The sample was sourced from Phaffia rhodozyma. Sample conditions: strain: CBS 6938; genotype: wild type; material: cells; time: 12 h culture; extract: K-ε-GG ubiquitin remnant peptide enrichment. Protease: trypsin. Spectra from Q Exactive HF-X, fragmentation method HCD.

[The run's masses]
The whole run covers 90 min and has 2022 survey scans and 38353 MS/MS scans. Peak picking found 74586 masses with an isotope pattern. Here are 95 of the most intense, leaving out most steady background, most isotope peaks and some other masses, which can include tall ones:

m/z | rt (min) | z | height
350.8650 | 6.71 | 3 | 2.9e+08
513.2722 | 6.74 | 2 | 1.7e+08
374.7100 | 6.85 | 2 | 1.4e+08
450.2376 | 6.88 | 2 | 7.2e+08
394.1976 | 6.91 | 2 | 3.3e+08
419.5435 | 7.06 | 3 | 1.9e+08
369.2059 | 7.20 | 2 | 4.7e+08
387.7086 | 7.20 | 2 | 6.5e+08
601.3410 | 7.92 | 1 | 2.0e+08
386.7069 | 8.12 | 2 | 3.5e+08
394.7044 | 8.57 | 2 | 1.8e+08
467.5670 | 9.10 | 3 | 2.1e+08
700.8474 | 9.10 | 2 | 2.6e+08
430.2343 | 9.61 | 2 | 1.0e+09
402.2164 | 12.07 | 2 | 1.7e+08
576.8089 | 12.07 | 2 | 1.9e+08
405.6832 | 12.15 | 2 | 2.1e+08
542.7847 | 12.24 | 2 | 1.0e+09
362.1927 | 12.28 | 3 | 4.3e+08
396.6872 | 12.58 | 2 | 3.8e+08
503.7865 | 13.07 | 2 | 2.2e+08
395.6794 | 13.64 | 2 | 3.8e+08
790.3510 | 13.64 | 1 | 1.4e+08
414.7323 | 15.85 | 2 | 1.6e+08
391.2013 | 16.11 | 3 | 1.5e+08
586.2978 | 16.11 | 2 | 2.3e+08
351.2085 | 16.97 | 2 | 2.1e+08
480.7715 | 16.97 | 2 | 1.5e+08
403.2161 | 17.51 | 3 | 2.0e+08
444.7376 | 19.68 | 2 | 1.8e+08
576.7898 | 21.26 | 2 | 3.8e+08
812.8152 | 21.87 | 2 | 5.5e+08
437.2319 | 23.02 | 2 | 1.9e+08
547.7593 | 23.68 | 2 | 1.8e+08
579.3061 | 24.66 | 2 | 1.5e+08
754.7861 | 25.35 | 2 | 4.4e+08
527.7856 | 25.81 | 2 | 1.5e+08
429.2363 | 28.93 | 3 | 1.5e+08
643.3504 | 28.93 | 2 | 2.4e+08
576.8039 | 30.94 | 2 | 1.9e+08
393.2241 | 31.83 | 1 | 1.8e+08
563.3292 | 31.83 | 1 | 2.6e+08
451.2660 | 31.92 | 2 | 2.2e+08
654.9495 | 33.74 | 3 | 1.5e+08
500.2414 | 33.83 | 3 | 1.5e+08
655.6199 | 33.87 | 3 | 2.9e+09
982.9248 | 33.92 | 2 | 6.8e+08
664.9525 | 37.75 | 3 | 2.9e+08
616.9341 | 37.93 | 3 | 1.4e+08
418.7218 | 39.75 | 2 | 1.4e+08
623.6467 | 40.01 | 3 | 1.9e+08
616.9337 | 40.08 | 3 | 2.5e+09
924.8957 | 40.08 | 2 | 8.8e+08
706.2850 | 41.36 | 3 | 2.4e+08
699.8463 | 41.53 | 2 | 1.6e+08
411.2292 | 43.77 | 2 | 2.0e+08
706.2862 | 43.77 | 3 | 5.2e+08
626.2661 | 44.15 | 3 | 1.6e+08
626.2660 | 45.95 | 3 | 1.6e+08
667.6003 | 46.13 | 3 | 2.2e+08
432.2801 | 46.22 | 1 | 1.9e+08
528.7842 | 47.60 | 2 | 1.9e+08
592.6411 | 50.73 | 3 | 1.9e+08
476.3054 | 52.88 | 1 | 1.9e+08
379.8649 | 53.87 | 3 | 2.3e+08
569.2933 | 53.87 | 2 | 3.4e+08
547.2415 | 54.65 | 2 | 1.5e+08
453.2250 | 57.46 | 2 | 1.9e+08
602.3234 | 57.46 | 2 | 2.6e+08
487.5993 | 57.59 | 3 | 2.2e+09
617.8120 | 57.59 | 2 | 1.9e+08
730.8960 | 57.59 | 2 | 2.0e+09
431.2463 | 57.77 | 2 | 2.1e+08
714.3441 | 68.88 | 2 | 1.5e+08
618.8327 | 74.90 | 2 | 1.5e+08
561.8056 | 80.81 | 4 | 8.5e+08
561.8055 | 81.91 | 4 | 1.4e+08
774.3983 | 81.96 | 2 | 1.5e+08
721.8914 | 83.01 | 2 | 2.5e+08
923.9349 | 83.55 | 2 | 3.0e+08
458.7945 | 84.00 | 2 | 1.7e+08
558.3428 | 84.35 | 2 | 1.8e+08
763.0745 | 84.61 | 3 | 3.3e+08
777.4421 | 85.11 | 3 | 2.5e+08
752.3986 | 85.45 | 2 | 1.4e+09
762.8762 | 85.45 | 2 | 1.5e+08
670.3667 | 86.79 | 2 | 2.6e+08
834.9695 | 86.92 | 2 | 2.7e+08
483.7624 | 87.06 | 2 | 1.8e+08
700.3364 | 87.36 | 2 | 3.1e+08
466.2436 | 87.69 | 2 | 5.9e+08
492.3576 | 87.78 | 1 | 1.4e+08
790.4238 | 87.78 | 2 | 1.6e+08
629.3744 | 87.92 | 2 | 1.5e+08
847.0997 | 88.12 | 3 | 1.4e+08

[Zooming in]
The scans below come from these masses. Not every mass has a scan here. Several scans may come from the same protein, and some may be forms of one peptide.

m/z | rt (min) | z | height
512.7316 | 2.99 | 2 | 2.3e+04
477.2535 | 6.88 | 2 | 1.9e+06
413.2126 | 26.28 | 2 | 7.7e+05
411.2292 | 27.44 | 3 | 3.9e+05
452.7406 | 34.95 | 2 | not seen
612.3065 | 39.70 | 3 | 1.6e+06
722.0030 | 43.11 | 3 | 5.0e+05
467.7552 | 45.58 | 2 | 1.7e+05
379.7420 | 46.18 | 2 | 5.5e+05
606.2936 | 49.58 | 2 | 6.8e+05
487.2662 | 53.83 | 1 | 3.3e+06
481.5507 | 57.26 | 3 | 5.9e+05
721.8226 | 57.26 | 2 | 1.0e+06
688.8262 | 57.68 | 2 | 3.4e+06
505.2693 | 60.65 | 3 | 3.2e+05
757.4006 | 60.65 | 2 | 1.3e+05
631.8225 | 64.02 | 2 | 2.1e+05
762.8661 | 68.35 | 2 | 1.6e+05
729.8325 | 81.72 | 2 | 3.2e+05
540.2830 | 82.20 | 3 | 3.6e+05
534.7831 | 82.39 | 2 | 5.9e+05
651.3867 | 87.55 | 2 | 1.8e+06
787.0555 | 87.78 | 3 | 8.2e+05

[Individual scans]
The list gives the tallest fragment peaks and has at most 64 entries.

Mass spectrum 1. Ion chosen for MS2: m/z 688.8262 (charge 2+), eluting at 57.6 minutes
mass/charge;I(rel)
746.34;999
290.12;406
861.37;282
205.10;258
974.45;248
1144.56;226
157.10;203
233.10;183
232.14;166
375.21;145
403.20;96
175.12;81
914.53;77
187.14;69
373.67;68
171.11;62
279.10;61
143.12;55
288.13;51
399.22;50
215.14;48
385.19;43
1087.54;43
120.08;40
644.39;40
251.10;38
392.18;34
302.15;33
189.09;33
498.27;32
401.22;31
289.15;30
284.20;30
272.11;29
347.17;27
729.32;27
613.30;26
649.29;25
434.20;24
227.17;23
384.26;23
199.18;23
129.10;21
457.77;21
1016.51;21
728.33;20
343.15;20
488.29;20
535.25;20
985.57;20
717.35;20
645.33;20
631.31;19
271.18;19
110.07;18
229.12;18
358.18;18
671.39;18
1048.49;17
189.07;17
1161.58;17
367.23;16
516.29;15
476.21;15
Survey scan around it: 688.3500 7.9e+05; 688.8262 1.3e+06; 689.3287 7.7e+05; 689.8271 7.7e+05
Candidate: TMGLLDPNTSDGR
Reliability: secure
Lower-ranked matches: -
From: Glycerol-3-phosphate dehydrogenase (A0A0F7SFM7, Phaffia rhodozyma)
Fragment annotation: y1 +R 175.12 | y2 +G 232.14 | y3 +D 347.17 | y4 +S 434.20 | y5 +T 535.25 | y6 +N 649.29 | y7 +P 746.34 | y7^2+ 373.67 | y8 +D 861.37 | y9 +L 974.45 | y10 +L 1087.54 | y11 +G 1144.56 | b2 +TM 233.10 | b3 +G 290.12 | b4 +L 403.20 | b5 +L 516.29 | b6 +D 631.31 | y7-18 728.33 | y7-17 729.32 | b3-18 272.11 | b4-18 385.19 | b5-18 498.27 | b6-18 613.30 | a2 205.10 | a4 375.21 | a5 488.29 | internal GL-28 143.12 | internal GL 171.11 | internal MG 189.07 | internal TS 189.09 | internal LL-28 199.18 | internal LL 227.17 | internal LD 229.12 | internal GLL 284.20 | internal MGL 302.15 | internal GLLD 399.22

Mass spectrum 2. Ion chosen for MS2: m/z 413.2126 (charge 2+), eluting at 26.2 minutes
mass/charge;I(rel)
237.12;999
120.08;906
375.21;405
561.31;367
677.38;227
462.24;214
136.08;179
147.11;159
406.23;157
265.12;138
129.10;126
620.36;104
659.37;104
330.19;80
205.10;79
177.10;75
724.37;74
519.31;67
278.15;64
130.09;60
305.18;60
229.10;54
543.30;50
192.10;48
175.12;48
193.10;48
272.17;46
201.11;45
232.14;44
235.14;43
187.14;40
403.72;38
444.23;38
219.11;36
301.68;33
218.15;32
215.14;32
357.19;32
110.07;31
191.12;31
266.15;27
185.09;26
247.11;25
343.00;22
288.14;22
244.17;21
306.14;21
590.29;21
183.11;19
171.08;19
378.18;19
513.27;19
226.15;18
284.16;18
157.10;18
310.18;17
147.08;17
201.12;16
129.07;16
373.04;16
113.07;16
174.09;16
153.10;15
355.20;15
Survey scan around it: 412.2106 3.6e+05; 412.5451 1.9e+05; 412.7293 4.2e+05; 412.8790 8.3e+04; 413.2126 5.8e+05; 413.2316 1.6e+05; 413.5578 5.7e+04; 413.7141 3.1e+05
Candidate: unidentified

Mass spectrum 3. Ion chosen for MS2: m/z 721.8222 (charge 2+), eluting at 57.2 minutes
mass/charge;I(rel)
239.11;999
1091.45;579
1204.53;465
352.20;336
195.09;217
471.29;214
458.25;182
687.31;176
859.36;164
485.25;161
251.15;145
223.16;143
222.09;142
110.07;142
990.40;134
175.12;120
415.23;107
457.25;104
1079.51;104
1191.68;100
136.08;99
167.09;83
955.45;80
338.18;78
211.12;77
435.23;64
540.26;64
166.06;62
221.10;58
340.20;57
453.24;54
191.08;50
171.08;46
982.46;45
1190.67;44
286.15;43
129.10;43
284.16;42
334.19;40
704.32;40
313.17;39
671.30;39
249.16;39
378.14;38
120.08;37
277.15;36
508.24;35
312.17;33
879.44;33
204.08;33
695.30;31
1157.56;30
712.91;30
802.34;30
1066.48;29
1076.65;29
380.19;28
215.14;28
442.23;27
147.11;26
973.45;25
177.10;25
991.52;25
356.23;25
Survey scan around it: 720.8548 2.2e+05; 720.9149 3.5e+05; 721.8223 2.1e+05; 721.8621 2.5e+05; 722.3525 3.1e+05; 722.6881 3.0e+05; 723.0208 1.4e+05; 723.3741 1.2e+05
Candidate: THITMGDSDYFR
Reliability: secure
Lower-ranked matches: -
From: Glycerol-3-phosphate dehydrogenase (A0A0F7SFM7, Phaffia rhodozyma)
Fragment annotation: y1 +R 175.12 | y3 +YF 485.25 | y5 +SD 687.31 | y6 +D 802.34 | y7 +G 859.36 | y8 +M 990.40 | y9 +T 1091.45 | y10 +I 1204.53 | y11^2+ +H 671.30 | b2 +TH 239.11 | b3 +I 352.20 | b4 +T 453.24 | b2-18 221.10 | b3-18 334.19 | b4-18 435.23 | a2 211.12 | internal IT 215.14 | internal HI-28 223.16 | internal HI 251.15 | immonium H 110.07 | immonium F 120.08 | immonium Y 136.08

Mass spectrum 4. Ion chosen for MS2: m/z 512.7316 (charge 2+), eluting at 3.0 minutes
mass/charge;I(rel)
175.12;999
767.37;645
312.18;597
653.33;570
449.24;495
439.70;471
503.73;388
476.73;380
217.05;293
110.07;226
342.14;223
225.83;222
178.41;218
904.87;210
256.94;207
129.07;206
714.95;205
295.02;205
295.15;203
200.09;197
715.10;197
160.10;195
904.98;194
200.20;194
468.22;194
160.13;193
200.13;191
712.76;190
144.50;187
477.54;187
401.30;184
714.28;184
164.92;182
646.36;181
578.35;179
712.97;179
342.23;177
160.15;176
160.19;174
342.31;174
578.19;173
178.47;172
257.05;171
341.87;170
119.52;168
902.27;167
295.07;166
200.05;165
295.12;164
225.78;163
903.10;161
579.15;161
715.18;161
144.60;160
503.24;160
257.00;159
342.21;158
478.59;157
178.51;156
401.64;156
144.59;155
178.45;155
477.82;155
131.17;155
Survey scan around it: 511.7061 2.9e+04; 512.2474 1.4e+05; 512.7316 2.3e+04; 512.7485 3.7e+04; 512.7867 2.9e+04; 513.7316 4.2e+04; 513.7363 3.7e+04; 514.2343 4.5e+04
Candidate: unknown

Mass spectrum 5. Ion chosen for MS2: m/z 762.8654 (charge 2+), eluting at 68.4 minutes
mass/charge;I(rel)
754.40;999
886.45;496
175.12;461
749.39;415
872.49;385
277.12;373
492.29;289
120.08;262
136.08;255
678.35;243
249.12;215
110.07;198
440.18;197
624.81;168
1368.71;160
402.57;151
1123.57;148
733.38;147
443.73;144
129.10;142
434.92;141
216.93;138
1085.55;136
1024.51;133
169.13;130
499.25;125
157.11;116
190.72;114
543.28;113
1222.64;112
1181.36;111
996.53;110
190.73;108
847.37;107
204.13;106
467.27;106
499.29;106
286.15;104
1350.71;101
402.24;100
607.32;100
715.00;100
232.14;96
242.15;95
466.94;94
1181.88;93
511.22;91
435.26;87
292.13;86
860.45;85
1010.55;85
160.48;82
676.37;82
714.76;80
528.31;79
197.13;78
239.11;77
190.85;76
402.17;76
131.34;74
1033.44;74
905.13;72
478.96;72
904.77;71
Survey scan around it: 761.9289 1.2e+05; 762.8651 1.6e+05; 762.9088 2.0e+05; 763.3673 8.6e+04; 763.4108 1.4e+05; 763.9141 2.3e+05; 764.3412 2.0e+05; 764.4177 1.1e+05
Candidate: FEYAQHAADFIGR
Reliability: secure
Lower-ranked matches: -
From: Glycerol-3-phosphate dehydrogenase (A0A0F7SFM7, Phaffia rhodozyma)
Fragment annotation: y1 +R 175.12 | y2 +G 232.14 | y4 +FI 492.29 | y5 +D 607.32 | y6 +A 678.35 | y7 +A 749.39 | y8 +H 886.45 | y8^2+ 443.73 | y10 +AQ 1085.55 | y10^2+ 543.28 | y11^2+ +Y 624.81 | b2 +FE 277.12 | b3 +Y 440.18 | b4 +A 511.22 | b7 +QHA 847.37 | b9 +AD 1033.44 | y1-18 157.11 | y9-17^2+ 499.25 | a2 249.12 | immonium H 110.07 | immonium F 120.08 | immonium Y 136.08
Likely co-fragmented peptide: RMQVAFYQVVQR (2+, m/z 762.91): b6 733.38 | y8 1010.55 | b8 1024.51 | b9 1123.57 | b10 1222.64 | b11 1350.71 | y11 1368.71

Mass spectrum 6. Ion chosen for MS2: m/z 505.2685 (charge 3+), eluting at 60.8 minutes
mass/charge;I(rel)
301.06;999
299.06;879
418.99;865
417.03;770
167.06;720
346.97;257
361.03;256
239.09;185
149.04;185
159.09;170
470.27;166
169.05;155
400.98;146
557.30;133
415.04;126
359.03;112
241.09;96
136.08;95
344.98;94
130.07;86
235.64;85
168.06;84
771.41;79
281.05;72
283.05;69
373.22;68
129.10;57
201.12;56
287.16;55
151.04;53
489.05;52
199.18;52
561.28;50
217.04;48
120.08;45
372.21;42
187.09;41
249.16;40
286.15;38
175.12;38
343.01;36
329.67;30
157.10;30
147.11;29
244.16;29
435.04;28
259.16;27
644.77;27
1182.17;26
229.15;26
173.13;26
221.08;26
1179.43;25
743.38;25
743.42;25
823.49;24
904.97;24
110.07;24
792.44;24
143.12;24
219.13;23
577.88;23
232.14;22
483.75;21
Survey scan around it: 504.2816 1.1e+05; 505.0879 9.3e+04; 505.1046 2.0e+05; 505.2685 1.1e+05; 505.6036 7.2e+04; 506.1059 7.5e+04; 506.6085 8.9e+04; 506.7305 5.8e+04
Candidate: YSRPGPLWSPPTR
Reliability: probable
Lower-ranked matches: -
From: Glycerol-3-phosphate dehydrogenase (A0A0F7SFM7, Phaffia rhodozyma)
Fragment annotation: y1 +R 175.12 | y3 +PT 373.22 | y4 +P 470.27 | y4^2+ 235.64 | y5 +S 557.30 | y6 +W 743.38 | b5 561.28 | b6^2+ +P 329.67 | b7 +L 771.41 | a7 743.42 | immonium Y 136.08 | immonium W 159.09

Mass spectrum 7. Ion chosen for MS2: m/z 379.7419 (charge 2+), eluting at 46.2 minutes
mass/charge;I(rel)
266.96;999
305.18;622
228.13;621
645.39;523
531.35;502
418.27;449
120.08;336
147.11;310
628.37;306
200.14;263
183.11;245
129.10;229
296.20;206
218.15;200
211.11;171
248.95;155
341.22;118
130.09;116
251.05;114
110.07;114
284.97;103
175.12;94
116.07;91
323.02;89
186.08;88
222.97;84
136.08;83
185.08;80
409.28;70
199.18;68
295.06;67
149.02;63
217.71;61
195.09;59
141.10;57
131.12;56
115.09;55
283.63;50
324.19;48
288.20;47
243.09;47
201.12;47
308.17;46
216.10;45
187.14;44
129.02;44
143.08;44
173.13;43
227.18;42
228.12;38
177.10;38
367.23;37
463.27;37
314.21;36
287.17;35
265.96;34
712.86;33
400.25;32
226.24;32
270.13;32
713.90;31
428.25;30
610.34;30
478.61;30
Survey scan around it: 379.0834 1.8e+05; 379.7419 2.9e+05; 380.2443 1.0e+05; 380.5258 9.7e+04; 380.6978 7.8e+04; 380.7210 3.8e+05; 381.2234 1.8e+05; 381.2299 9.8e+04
Candidate: LNILSAK
Reliability: secure
Lower-ranked matches: -
From: Uncharacterized conserved protein, contains PCI domain (A0A0F7SXS7, Phaffia rhodozyma)
Fragment annotation: y1 +K 147.11 | y2 +A 218.15 | y3 +S 305.18 | y4 +L 418.27 | y5 +I 531.35 | y6 +N 645.39 | b2 +LN 228.13 | b3 +I 341.22 | y1-18 129.10 | y1-17 130.09 | y2-17 201.12 | y3-18 287.17 | y4-18 400.25 | y6-17 628.37 | b2-17 211.11 | b3-17 324.19 | a2 200.14 | internal IL-28 199.18 | internal IL 227.18 | internal ILS-18 296.20 | internal ILS 314.21 | internal NILS 428.25

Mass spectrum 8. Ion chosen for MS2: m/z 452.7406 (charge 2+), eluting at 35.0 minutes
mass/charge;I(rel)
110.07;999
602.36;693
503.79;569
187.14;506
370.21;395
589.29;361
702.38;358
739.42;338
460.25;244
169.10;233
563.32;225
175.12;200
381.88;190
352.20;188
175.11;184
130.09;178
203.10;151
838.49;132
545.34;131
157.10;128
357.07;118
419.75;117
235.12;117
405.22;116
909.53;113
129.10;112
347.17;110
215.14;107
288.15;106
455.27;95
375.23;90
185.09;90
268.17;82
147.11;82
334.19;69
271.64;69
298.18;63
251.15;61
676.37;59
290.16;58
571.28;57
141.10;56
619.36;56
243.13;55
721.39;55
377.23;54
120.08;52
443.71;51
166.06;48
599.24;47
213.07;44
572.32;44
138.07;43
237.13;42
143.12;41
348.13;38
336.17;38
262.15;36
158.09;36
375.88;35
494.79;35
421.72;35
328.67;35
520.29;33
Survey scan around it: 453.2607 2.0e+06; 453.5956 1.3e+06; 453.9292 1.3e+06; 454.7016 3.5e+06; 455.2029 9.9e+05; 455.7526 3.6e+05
Candidate: TTIELGDR
Reliability: secure
Lower-ranked matches: -
From: Calcium-transporting ATPase (A0A0F7SFB3, Phaffia rhodozyma)
Fragment annotation: y1 +R 175.12 | y3 +GD 347.17 | y4 +L 460.25 | y5 +E 589.29 | y6 +I 702.38 | b2 +TT 203.10 | y1-17 158.09 | y5-18 571.28 | b2-18 185.09 | b3-18 298.18 | a2 175.11
Likely co-fragmented peptide: TLHPAVHGGILSR (3+, m/z 453.26): b2 215.14 | y2 262.15 | b3 352.20 | y3 375.23 | b5 520.29 | y5 545.34 | y6 602.36 | b6 619.36 | y7 739.42 | y8 838.49 | y9 909.53

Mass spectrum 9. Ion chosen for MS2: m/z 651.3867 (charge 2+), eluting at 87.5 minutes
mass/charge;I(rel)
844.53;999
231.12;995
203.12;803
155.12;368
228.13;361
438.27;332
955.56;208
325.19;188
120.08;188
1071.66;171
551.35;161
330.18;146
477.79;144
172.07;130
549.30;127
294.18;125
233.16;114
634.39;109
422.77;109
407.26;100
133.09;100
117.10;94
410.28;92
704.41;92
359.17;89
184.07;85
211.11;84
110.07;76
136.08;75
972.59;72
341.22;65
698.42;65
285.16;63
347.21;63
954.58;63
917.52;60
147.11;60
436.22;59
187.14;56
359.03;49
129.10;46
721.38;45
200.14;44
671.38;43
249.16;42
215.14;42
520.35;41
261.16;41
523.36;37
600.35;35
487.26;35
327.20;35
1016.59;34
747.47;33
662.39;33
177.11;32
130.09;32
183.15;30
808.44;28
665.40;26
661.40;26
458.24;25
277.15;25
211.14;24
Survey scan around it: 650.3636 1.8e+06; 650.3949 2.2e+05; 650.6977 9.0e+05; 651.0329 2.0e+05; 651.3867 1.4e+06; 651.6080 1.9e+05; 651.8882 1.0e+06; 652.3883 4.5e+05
Candidate: VMVQPINIIFK
Reliability: secure
Lower-ranked matches: -
From: Small nuclear ribonucleoprotein E (A0A0F7SFL6, Phaffia rhodozyma)
Fragment annotation: y1 +K 147.11 | y2 +F 294.18 | y3 +I 407.26 | y4 +I 520.35 | y5 +N 634.39 | y6 +I 747.47 | y7 +P 844.53 | y7^2+ 422.77 | y8 +Q 972.59 | y9 +V 1071.66 | b2 +VM 231.12 | b3 +V 330.18 | b4 +Q 458.24 | y1-18 129.10 | y1-17 130.09 | y2-17 277.15 | y8-17 955.56 | a2 203.12 | internal PI-28 183.15 | internal VQ-28 200.14 | internal PI 211.14 | internal VQ 228.13 | internal IF-28 233.16 | internal IF 261.16 | internal VQP 325.19 | internal INI 341.22 | internal MVQ 359.17 | internal VQPI 438.27 | internal PINII 551.35 | internal PINIIF 698.42 | immonium F 120.08

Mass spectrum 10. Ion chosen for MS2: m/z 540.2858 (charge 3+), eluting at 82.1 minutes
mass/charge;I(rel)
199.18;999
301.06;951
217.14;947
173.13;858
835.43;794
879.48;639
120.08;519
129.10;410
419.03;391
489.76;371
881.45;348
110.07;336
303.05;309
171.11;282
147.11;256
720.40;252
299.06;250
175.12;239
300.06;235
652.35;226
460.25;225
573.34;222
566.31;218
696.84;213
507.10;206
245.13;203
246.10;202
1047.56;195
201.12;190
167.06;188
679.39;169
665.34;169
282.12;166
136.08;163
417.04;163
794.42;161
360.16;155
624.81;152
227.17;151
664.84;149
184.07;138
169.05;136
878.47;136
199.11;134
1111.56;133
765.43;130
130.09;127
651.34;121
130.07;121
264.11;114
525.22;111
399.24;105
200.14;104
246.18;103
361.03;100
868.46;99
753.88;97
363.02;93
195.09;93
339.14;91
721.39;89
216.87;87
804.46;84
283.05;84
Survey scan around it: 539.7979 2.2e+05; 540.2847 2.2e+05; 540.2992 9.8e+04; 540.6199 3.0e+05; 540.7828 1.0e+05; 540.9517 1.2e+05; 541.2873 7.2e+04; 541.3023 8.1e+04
Candidate: LIGSHGWTNLM(ox)FVK
Reliability: probable
Lower-ranked matches: -
From: Glycerol-3-phosphate dehydrogenase (A0A0F7SFM7, Phaffia rhodozyma)
Fragment annotation: y1 +K 147.11 | y2 +V 246.18 | y7 868.46 | y9 +GW 1111.56 | y10^2+ +H 624.81 | y12^2+ +GS 696.84 | b2 +LI 227.17 | y1-18 129.10 | y1-17 130.09 | y7-64 804.46 | y9-64 1047.56 | y12-64^2+ 664.84 | a2 199.18 | immonium H 110.07 | immonium F 120.08 | y12-64^2+ isotope 665.34

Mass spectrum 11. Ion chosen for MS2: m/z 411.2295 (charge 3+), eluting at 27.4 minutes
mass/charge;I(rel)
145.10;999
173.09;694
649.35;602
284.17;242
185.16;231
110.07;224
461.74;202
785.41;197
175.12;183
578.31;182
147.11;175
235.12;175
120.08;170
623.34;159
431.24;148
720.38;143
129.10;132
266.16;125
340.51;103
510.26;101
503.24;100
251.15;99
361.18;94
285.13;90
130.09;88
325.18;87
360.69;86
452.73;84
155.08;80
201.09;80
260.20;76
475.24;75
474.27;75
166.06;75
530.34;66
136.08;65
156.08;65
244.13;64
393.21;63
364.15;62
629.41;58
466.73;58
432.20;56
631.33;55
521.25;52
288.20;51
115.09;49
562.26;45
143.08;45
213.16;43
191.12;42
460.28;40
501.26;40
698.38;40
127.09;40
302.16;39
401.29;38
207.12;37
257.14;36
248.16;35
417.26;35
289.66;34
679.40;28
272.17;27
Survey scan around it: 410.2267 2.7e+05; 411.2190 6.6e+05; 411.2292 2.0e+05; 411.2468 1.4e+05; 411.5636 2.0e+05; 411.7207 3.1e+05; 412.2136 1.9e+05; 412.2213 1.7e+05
Candidate: LVPHSC(cam)HLIR
Reliability: secure
Lower-ranked matches: -
From: Calcium-transporting ATPase (A0A0F7SFB3, Phaffia rhodozyma)
Fragment annotation: y1 +R 175.12 | y2 +I 288.20 | y3 +L 401.29 | y5 +C(cam)H 698.38 | y6 +S 785.41 | y6^2+ 393.21 | y7^2+ +H 461.74 | y8^2+ +P 510.26 | y8^3+ 340.51 | b2 +LV 213.16 | y7-18^2+ 452.73 | y8-18^2+ 501.26 | a2 185.16 | immonium H 110.07
Likely co-fragmented peptide: TAAFFHK (2+, m/z 411.22): y1 147.11 | b2 173.09 | b3 244.13 | y2 284.17 | y3 431.24 | y4 578.31 | y5 649.35 | y6 720.38

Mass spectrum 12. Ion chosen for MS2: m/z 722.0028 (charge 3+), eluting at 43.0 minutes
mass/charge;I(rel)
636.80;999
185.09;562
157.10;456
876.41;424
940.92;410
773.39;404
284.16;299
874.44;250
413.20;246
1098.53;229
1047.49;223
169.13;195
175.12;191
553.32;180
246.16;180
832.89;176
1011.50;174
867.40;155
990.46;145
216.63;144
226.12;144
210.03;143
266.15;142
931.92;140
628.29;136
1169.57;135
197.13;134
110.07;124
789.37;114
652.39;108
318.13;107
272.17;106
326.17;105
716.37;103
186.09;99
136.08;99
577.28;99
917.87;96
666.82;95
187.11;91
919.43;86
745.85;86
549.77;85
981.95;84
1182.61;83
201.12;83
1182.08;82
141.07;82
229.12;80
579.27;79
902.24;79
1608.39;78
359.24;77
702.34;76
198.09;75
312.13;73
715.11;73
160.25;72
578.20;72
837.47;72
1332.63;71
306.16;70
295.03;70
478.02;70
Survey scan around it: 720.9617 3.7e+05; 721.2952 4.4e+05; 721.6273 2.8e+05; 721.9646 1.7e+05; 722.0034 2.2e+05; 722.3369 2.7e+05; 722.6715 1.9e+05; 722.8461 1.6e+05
Candidate: SPVESSSSAYASHTGPSPYPR
Reliability: secure
Lower-ranked matches: -
From: Calcium-transporting ATPase (A0A0F7SFB3, Phaffia rhodozyma)
Fragment annotation: y1 +R 175.12 | y2 +P 272.17 | y6 716.37 | y7 +G 773.39 | y8 +T 874.44 | y9 +H 1011.50 | y10 +S 1098.53 | y10^2+ 549.77 | y11 +A 1169.57 | y12 +Y 1332.63 | y12^2+ 666.82 | y13^2+ +A 702.34 | y14^2+ +S 745.85 | y15^2+ +S 789.37 | y16^2+ +S 832.89 | y17^2+ +S 876.41 | y18^2+ +E 940.92 | y19^2+ +V 990.46 | b2 +SP 185.09 | b3 +V 284.16 | b4 +E 413.20 | y17-18^2+ 867.40 | y18-18^2+ 931.92 | y19-17^2+ 981.95 | b3-18 266.15 | a2 157.10 | internal PV-28 169.13 | internal PV 197.13 | internal VE-28 201.12 | internal VE 229.12 | internal PVE 326.17 | immonium H 110.07 | immonium Y 136.08

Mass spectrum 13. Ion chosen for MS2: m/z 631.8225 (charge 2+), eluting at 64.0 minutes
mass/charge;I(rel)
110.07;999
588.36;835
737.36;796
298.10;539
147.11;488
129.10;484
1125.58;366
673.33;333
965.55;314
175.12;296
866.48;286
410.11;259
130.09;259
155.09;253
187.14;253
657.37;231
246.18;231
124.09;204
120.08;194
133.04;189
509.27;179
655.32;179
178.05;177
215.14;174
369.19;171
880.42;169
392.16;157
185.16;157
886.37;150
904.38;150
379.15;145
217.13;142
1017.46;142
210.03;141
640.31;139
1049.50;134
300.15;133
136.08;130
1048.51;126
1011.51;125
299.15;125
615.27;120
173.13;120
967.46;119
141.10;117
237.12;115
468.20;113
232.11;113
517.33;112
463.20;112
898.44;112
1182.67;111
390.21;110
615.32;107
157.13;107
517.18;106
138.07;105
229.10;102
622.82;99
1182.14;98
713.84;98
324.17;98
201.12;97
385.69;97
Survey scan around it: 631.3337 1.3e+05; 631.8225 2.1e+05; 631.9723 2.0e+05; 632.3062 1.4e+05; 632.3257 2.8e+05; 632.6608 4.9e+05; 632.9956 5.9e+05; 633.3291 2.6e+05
Candidate: HC(cam)VAFMGTLVK
Reliability: secure
Lower-ranked matches: -
From: Calcium-transporting ATPase (A0A0F7SFB3, Phaffia rhodozyma)
Fragment annotation: y1 +K 147.11 | y2 +V 246.18 | y5 +GTL 517.33 | y8 +AFM 866.48 | y9 +V 965.55 | y10 +C(cam) 1125.58 | b2 +HC(cam) 298.10 | b4 +VA 468.20 | b5 +F 615.27 | b8 +MGT 904.38 | b9 +L 1017.46 | y1-18 129.10 | y1-17 130.09 | b3-18 379.15 | b8-18 886.37 | precursor-18^2+ 622.82 | immonium H 110.07 | immonium F 120.08 | immonium C(cam) 133.04

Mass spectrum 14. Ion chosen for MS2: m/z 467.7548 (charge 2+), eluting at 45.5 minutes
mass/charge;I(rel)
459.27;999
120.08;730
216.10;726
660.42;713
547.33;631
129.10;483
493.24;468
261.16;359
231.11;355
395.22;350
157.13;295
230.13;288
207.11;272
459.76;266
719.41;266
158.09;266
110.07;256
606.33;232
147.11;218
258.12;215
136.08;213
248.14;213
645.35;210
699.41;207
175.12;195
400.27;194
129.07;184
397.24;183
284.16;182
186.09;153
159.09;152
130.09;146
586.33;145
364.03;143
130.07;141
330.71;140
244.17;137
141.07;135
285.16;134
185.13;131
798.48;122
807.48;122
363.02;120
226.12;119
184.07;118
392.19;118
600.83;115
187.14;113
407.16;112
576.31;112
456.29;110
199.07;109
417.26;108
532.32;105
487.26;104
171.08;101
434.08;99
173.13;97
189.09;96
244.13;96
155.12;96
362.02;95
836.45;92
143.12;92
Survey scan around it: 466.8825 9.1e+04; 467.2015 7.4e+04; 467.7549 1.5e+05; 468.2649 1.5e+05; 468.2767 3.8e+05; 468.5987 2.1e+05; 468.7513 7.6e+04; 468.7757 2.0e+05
Candidate: TNLLTMNK
Reliability: secure
Lower-ranked matches: -
From: GPI-anchored wall transfer protein 1 (A0A0F7SL17, Phaffia rhodozyma)
Fragment annotation: y1 +K 147.11 | y2 +N 261.16 | y3 +M 392.19 | y4 +T 493.24 | y5 +L 606.33 | y6 +L 719.41 | b2 +TN 216.10 | y1-18 129.10 | y1-17 130.09 | y2-17 244.13 | b2-17 199.07
Likely co-fragmented peptide: LAEGPHVIVGTPGR (3+, m/z 468.27): y1 175.12 | b2 185.13 | y5 487.26 | y6 586.33 | y7 699.41 | y8 798.48

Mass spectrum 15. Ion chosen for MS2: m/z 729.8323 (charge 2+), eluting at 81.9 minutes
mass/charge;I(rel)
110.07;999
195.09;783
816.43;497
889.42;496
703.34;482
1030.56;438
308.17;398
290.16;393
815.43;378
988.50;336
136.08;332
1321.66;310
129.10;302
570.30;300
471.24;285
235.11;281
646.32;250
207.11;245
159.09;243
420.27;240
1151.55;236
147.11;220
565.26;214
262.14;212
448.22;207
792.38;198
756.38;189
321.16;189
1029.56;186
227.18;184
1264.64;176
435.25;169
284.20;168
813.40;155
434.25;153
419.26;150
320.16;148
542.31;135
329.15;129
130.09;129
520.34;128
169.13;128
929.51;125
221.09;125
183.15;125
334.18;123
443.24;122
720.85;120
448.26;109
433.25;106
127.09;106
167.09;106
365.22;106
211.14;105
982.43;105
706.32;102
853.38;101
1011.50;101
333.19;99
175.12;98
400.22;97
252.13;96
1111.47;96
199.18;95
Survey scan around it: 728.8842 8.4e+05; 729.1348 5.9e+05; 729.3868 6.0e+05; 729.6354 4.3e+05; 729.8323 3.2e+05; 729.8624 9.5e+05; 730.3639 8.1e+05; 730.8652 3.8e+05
Candidate: AYLEEFGSNDWK
Reliability: secure
Lower-ranked matches: -
From: Uncharacterized conserved protein, contains PCI domain (A0A0F7SXS7, Phaffia rhodozyma)
Fragment annotation: y1 +K 147.11 | y2 +W 333.19 | y3 +D 448.22 | y6 +GSN 706.32 | y7 +F 853.38 | y8 +E 982.43 | y9 +E 1111.47 | b2 +AY 235.11 | y1-18 129.10 | y1-17 130.09 | a2 207.11 | immonium Y 136.08 | immonium W 159.09
Likely co-fragmented peptide: HGLYVWGPTWDK (2+, m/z 729.86): b2 195.09 | y2 262.14 | b3 308.17 | b4 471.24 | b5 570.30 | y5 646.32 | y6 703.34 | b6 756.38 | b7 813.40 | y7 889.42 | b9 1011.50 | y9 1151.55 | y10 1264.64 | y11 1321.66

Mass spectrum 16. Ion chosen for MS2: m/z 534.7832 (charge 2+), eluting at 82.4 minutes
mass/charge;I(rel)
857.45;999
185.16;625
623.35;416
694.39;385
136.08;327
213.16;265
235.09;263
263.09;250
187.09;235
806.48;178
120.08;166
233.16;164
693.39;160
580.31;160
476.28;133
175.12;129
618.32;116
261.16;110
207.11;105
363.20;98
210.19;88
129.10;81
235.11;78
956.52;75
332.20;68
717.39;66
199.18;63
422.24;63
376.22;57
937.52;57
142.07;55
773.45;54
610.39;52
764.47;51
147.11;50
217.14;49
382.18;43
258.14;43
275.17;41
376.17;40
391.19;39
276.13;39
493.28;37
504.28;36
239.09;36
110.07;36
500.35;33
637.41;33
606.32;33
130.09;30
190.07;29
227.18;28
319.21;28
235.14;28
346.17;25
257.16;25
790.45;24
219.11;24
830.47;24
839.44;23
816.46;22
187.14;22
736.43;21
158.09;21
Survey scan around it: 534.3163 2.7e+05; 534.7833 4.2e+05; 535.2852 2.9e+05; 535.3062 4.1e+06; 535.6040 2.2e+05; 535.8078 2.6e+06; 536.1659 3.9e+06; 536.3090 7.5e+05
Candidate: MMIISAFQK
Reliability: secure
Lower-ranked matches: -
From: Calcium-transporting ATPase (A0A0F7SFB3, Phaffia rhodozyma)
Fragment annotation: y1 +K 147.11 | y2 +Q 275.17 | y3 +F 422.24 | y4 +A 493.28 | y5 +S 580.31 | y6 +I 693.39 | y7 +I 806.48 | y8 +M 937.52 | b2 +MM 263.09 | b3 +I 376.17 | y1-18 129.10 | y1-17 130.09 | y2-18 257.16 | y2-17 258.14 | a2 235.09 | immonium F 120.08
Likely co-fragmented peptide: LVYAFLTSR (2+, m/z 535.31): y1 175.12 | b2 213.16 | y3 363.20 | b3 376.22 | y4 476.28 | y5 623.35 | y6 694.39 | y7 857.45 | y8 956.52

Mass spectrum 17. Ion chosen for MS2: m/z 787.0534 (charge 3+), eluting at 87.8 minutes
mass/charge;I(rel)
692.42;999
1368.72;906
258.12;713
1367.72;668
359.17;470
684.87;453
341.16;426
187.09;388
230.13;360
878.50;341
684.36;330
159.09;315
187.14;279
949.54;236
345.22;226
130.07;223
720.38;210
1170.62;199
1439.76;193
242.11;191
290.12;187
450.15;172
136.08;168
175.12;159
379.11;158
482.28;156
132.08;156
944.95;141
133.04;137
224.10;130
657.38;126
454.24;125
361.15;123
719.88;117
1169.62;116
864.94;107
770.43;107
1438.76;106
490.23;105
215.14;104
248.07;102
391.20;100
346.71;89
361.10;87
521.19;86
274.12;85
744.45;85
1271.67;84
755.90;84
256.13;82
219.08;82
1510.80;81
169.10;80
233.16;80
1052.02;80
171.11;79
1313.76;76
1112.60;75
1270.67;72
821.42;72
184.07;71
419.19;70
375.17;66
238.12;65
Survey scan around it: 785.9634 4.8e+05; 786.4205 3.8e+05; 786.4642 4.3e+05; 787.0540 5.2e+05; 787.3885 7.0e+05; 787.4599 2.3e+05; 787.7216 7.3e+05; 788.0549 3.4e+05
Candidate: AWTIC(cam)SMAAPTGYAWPLHGIR
Reliability: secure
Lower-ranked matches: -
From: Glycerol-3-phosphate dehydrogenase (A0A0F7SFM7, Phaffia rhodozyma)
Fragment annotation: y1 +R 175.12 | y3 +GI 345.22 | y4 +H 482.28 | y6 +PL 692.42 | y6^2+ 346.71 | y7 +W 878.50 | y8 +A 949.54 | y9 +Y 1112.60 | y10 +G 1169.62 | y11 +T 1270.67 | y12 +P 1367.72 | y12^2+ 684.36 | y13 +A 1438.76 | y13^2+ 719.88 | b2 +AW 258.12 | b3 +T 359.17 | b3-18 341.16 | b4-18 454.24 | a2 230.13 | internal AP 169.10 | internal GI 171.11 | internal TI-28 187.14 | internal TI 215.14 | internal SM 219.08 | internal PTG-18 238.12 | internal C(cam)S 248.07 | internal PTG 256.13 | internal IC(cam) 274.12 | internal SMA 290.12 | internal C(cam)SM-18 361.10 | internal IC(cam)S 361.15 | internal TIC(cam) 375.17 | internal C(cam)SM 379.11 | internal PTGY 419.19 | internal C(cam)SMA 450.15 | internal PTGYA 490.23 | immonium C(cam) 133.04 | immonium Y 136.08 | immonium W 159.09 | y12^2+ isotope 684.87 | y11 isotope 1271.67 | y12 isotope 1368.72

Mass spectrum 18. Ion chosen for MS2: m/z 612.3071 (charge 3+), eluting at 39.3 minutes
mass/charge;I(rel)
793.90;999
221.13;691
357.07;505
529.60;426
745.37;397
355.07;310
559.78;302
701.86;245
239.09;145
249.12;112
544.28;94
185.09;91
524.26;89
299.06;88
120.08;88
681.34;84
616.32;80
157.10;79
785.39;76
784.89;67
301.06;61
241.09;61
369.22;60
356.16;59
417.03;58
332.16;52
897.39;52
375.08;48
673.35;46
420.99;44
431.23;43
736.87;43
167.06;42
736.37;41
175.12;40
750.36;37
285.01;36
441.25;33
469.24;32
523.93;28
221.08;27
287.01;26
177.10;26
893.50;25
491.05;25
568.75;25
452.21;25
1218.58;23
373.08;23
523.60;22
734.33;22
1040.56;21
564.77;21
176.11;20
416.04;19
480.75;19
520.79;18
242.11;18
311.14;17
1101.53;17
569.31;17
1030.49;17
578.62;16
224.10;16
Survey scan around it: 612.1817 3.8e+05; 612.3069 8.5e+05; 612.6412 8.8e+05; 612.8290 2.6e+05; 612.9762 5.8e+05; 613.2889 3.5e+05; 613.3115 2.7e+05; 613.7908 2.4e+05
Candidate: TFPSGNIASSSSSSRPPR
Reliability: secure
Lower-ranked matches: -
From: Golgi apparatus membrane protein TVP23 (A0A0F7SRS7, Phaffia rhodozyma)
Fragment annotation: y1 +R 175.12 | y3 +PP 369.22 | y9^2+ 480.75 | y10^2+ +S 524.26 | y11^2+ +A 559.78 | y12^2+ +I 616.32 | y13^2+ +N 673.35 | y14^2+ +G 701.86 | y15^2+ +S 745.37 | y16^2+ +P 793.90 | y16^3+ 529.60 | y17^3+ +F 578.62 | b2 +TF 249.12 | y10-17 1030.49 | y11-17 1101.53 | y15-18^2+ 736.37 | y16-18^2+ 784.89 | y16-17^2+ 785.39 | a2 221.13 | internal PS-28 157.10 | internal PS 185.09 | internal PSG-18 224.10 | internal PSG 242.11 | internal FPS 332.16 | internal PSGN 356.16 | internal PSGNI 469.24 | immonium F 120.08 | y15-18^2+ isotope 736.87

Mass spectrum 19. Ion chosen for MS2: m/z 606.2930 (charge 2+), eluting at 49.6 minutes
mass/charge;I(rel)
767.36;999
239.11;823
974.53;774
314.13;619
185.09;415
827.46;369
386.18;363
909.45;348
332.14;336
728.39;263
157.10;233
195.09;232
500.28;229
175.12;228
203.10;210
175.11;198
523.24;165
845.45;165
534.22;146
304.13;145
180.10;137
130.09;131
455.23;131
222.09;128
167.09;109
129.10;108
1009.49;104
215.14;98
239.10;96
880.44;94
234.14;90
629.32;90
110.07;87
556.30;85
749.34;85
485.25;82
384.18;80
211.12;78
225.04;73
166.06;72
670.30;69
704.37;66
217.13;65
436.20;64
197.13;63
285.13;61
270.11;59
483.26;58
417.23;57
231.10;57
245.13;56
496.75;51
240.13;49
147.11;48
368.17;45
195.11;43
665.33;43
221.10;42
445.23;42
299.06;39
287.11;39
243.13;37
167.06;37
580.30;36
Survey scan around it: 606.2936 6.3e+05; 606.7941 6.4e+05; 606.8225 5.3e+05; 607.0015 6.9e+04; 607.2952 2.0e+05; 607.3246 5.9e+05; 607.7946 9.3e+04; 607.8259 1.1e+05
Candidate: TTEIPFSSDSK
Reliability: secure
Lower-ranked matches: -
From: Calcium-transporting ATPase (A0A0F7SFB3, Phaffia rhodozyma)
Fragment annotation: y1 +K 147.11 | y2 +S 234.14 | y4 +SD 436.20 | y5 +S 523.24 | y6 +F 670.30 | y7 +P 767.36 | y7^2+ 384.18 | y8 +I 880.44 | y9 +E 1009.49 | b2 +TT 203.10 | b3 +E 332.14 | b4 +I 445.23 | y1-18 129.10 | y1-17 130.09 | y7-18 749.34 | b2-18 185.09 | b3-18 314.13 | a2 175.11 | a4 417.23 | internal PFSSD 534.22
Likely co-fragmented peptide: THFVVEPIDR (2+, m/z 606.82): y1 175.12 | b2 239.11 | b3 386.18 | b4 485.25 | y4 500.28 | y5 629.32 | y6 728.39 | y7 827.46 | y8 974.53

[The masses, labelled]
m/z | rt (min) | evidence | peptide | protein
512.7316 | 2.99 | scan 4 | unlabelled | -
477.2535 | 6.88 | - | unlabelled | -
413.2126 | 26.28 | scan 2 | unlabelled | -
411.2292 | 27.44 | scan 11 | LVPHSC(cam)HLIR | Calcium-transporting ATPase (A0A0F7SFB3)
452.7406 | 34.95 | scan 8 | TTIELGDR | Calcium-transporting ATPase (A0A0F7SFB3)
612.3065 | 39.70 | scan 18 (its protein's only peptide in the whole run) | TFPSGNIASSSSSSRPPR | Golgi apparatus membrane protein TVP23 (A0A0F7SRS7) (rests on one peptide)
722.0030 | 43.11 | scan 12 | SPVESSSSAYASHTGPSPYPR | Calcium-transporting ATPase (A0A0F7SFB3)
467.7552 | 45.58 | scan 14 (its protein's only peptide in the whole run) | TNLLTMNK | GPI-anchored wall transfer protein 1 (A0A0F7SL17) (rests on one peptide)
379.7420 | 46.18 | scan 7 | LNILSAK | Uncharacterized conserved protein, contains PCI domain (A0A0F7SXS7)
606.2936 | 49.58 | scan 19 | TTEIPFSSDSK | Calcium-transporting ATPase (A0A0F7SFB3)
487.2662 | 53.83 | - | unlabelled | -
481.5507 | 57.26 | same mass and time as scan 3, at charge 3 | THITMGDSDYFR | Glycerol-3-phosphate dehydrogenase (A0A0F7SFM7)
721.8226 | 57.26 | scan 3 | THITMGDSDYFR | Glycerol-3-phosphate dehydrogenase (A0A0F7SFM7)
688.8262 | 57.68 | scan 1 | TMGLLDPNTSDGR | Glycerol-3-phosphate dehydrogenase (A0A0F7SFM7)
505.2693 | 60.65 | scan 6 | YSRPGPLWSPPTR | Glycerol-3-phosphate dehydrogenase (A0A0F7SFM7)
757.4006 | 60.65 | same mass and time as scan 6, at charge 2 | YSRPGPLWSPPTR | Glycerol-3-phosphate dehydrogenase (A0A0F7SFM7)
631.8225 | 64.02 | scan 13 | HC(cam)VAFMGTLVK | Calcium-transporting ATPase (A0A0F7SFB3)
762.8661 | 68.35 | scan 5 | FEYAQHAADFIGR | Glycerol-3-phosphate dehydrogenase (A0A0F7SFM7)
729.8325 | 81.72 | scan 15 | AYLEEFGSNDWK | Uncharacterized conserved protein, contains PCI domain (A0A0F7SXS7)
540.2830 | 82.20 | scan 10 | LIGSHGWTNLM(ox)FVK | Glycerol-3-phosphate dehydrogenase (A0A0F7SFM7)
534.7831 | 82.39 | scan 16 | MMIISAFQK | Calcium-transporting ATPase (A0A0F7SFB3)
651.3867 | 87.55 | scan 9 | VMVQPINIIFK | Small nuclear ribonucleoprotein E (A0A0F7SFL6)
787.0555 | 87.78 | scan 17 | AWTIC(cam)SMAAPTGYAWPLHGIR | Glycerol-3-phosphate dehydrogenase (A0A0F7SFM7)

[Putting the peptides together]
- Scans 1, 3, 5, 6, 10 and 17: 6 peptides of Glycerol-3-phosphate dehydrogenase (A0A0F7SFM7, Phaffia rhodozyma). These scans cover residues 50-62, 342-354, 485-498, 521-541, 559-571 and 741-752 of its 764 residues.
- Scans 7 and 15: 2 peptides of Uncharacterized conserved protein, contains PCI domain (A0A0F7SXS7, Phaffia rhodozyma). These scans cover residues 66-72 and 85-96 of its 135 residues.
- Scans 8, 11, 12, 13, 16 and 19: 6 peptides of Calcium-transporting ATPase (A0A0F7SFB3, Phaffia rhodozyma). These scans cover residues 2-22, 234-243, 312-330, 543-553 and 734-742 of its 1023 residues.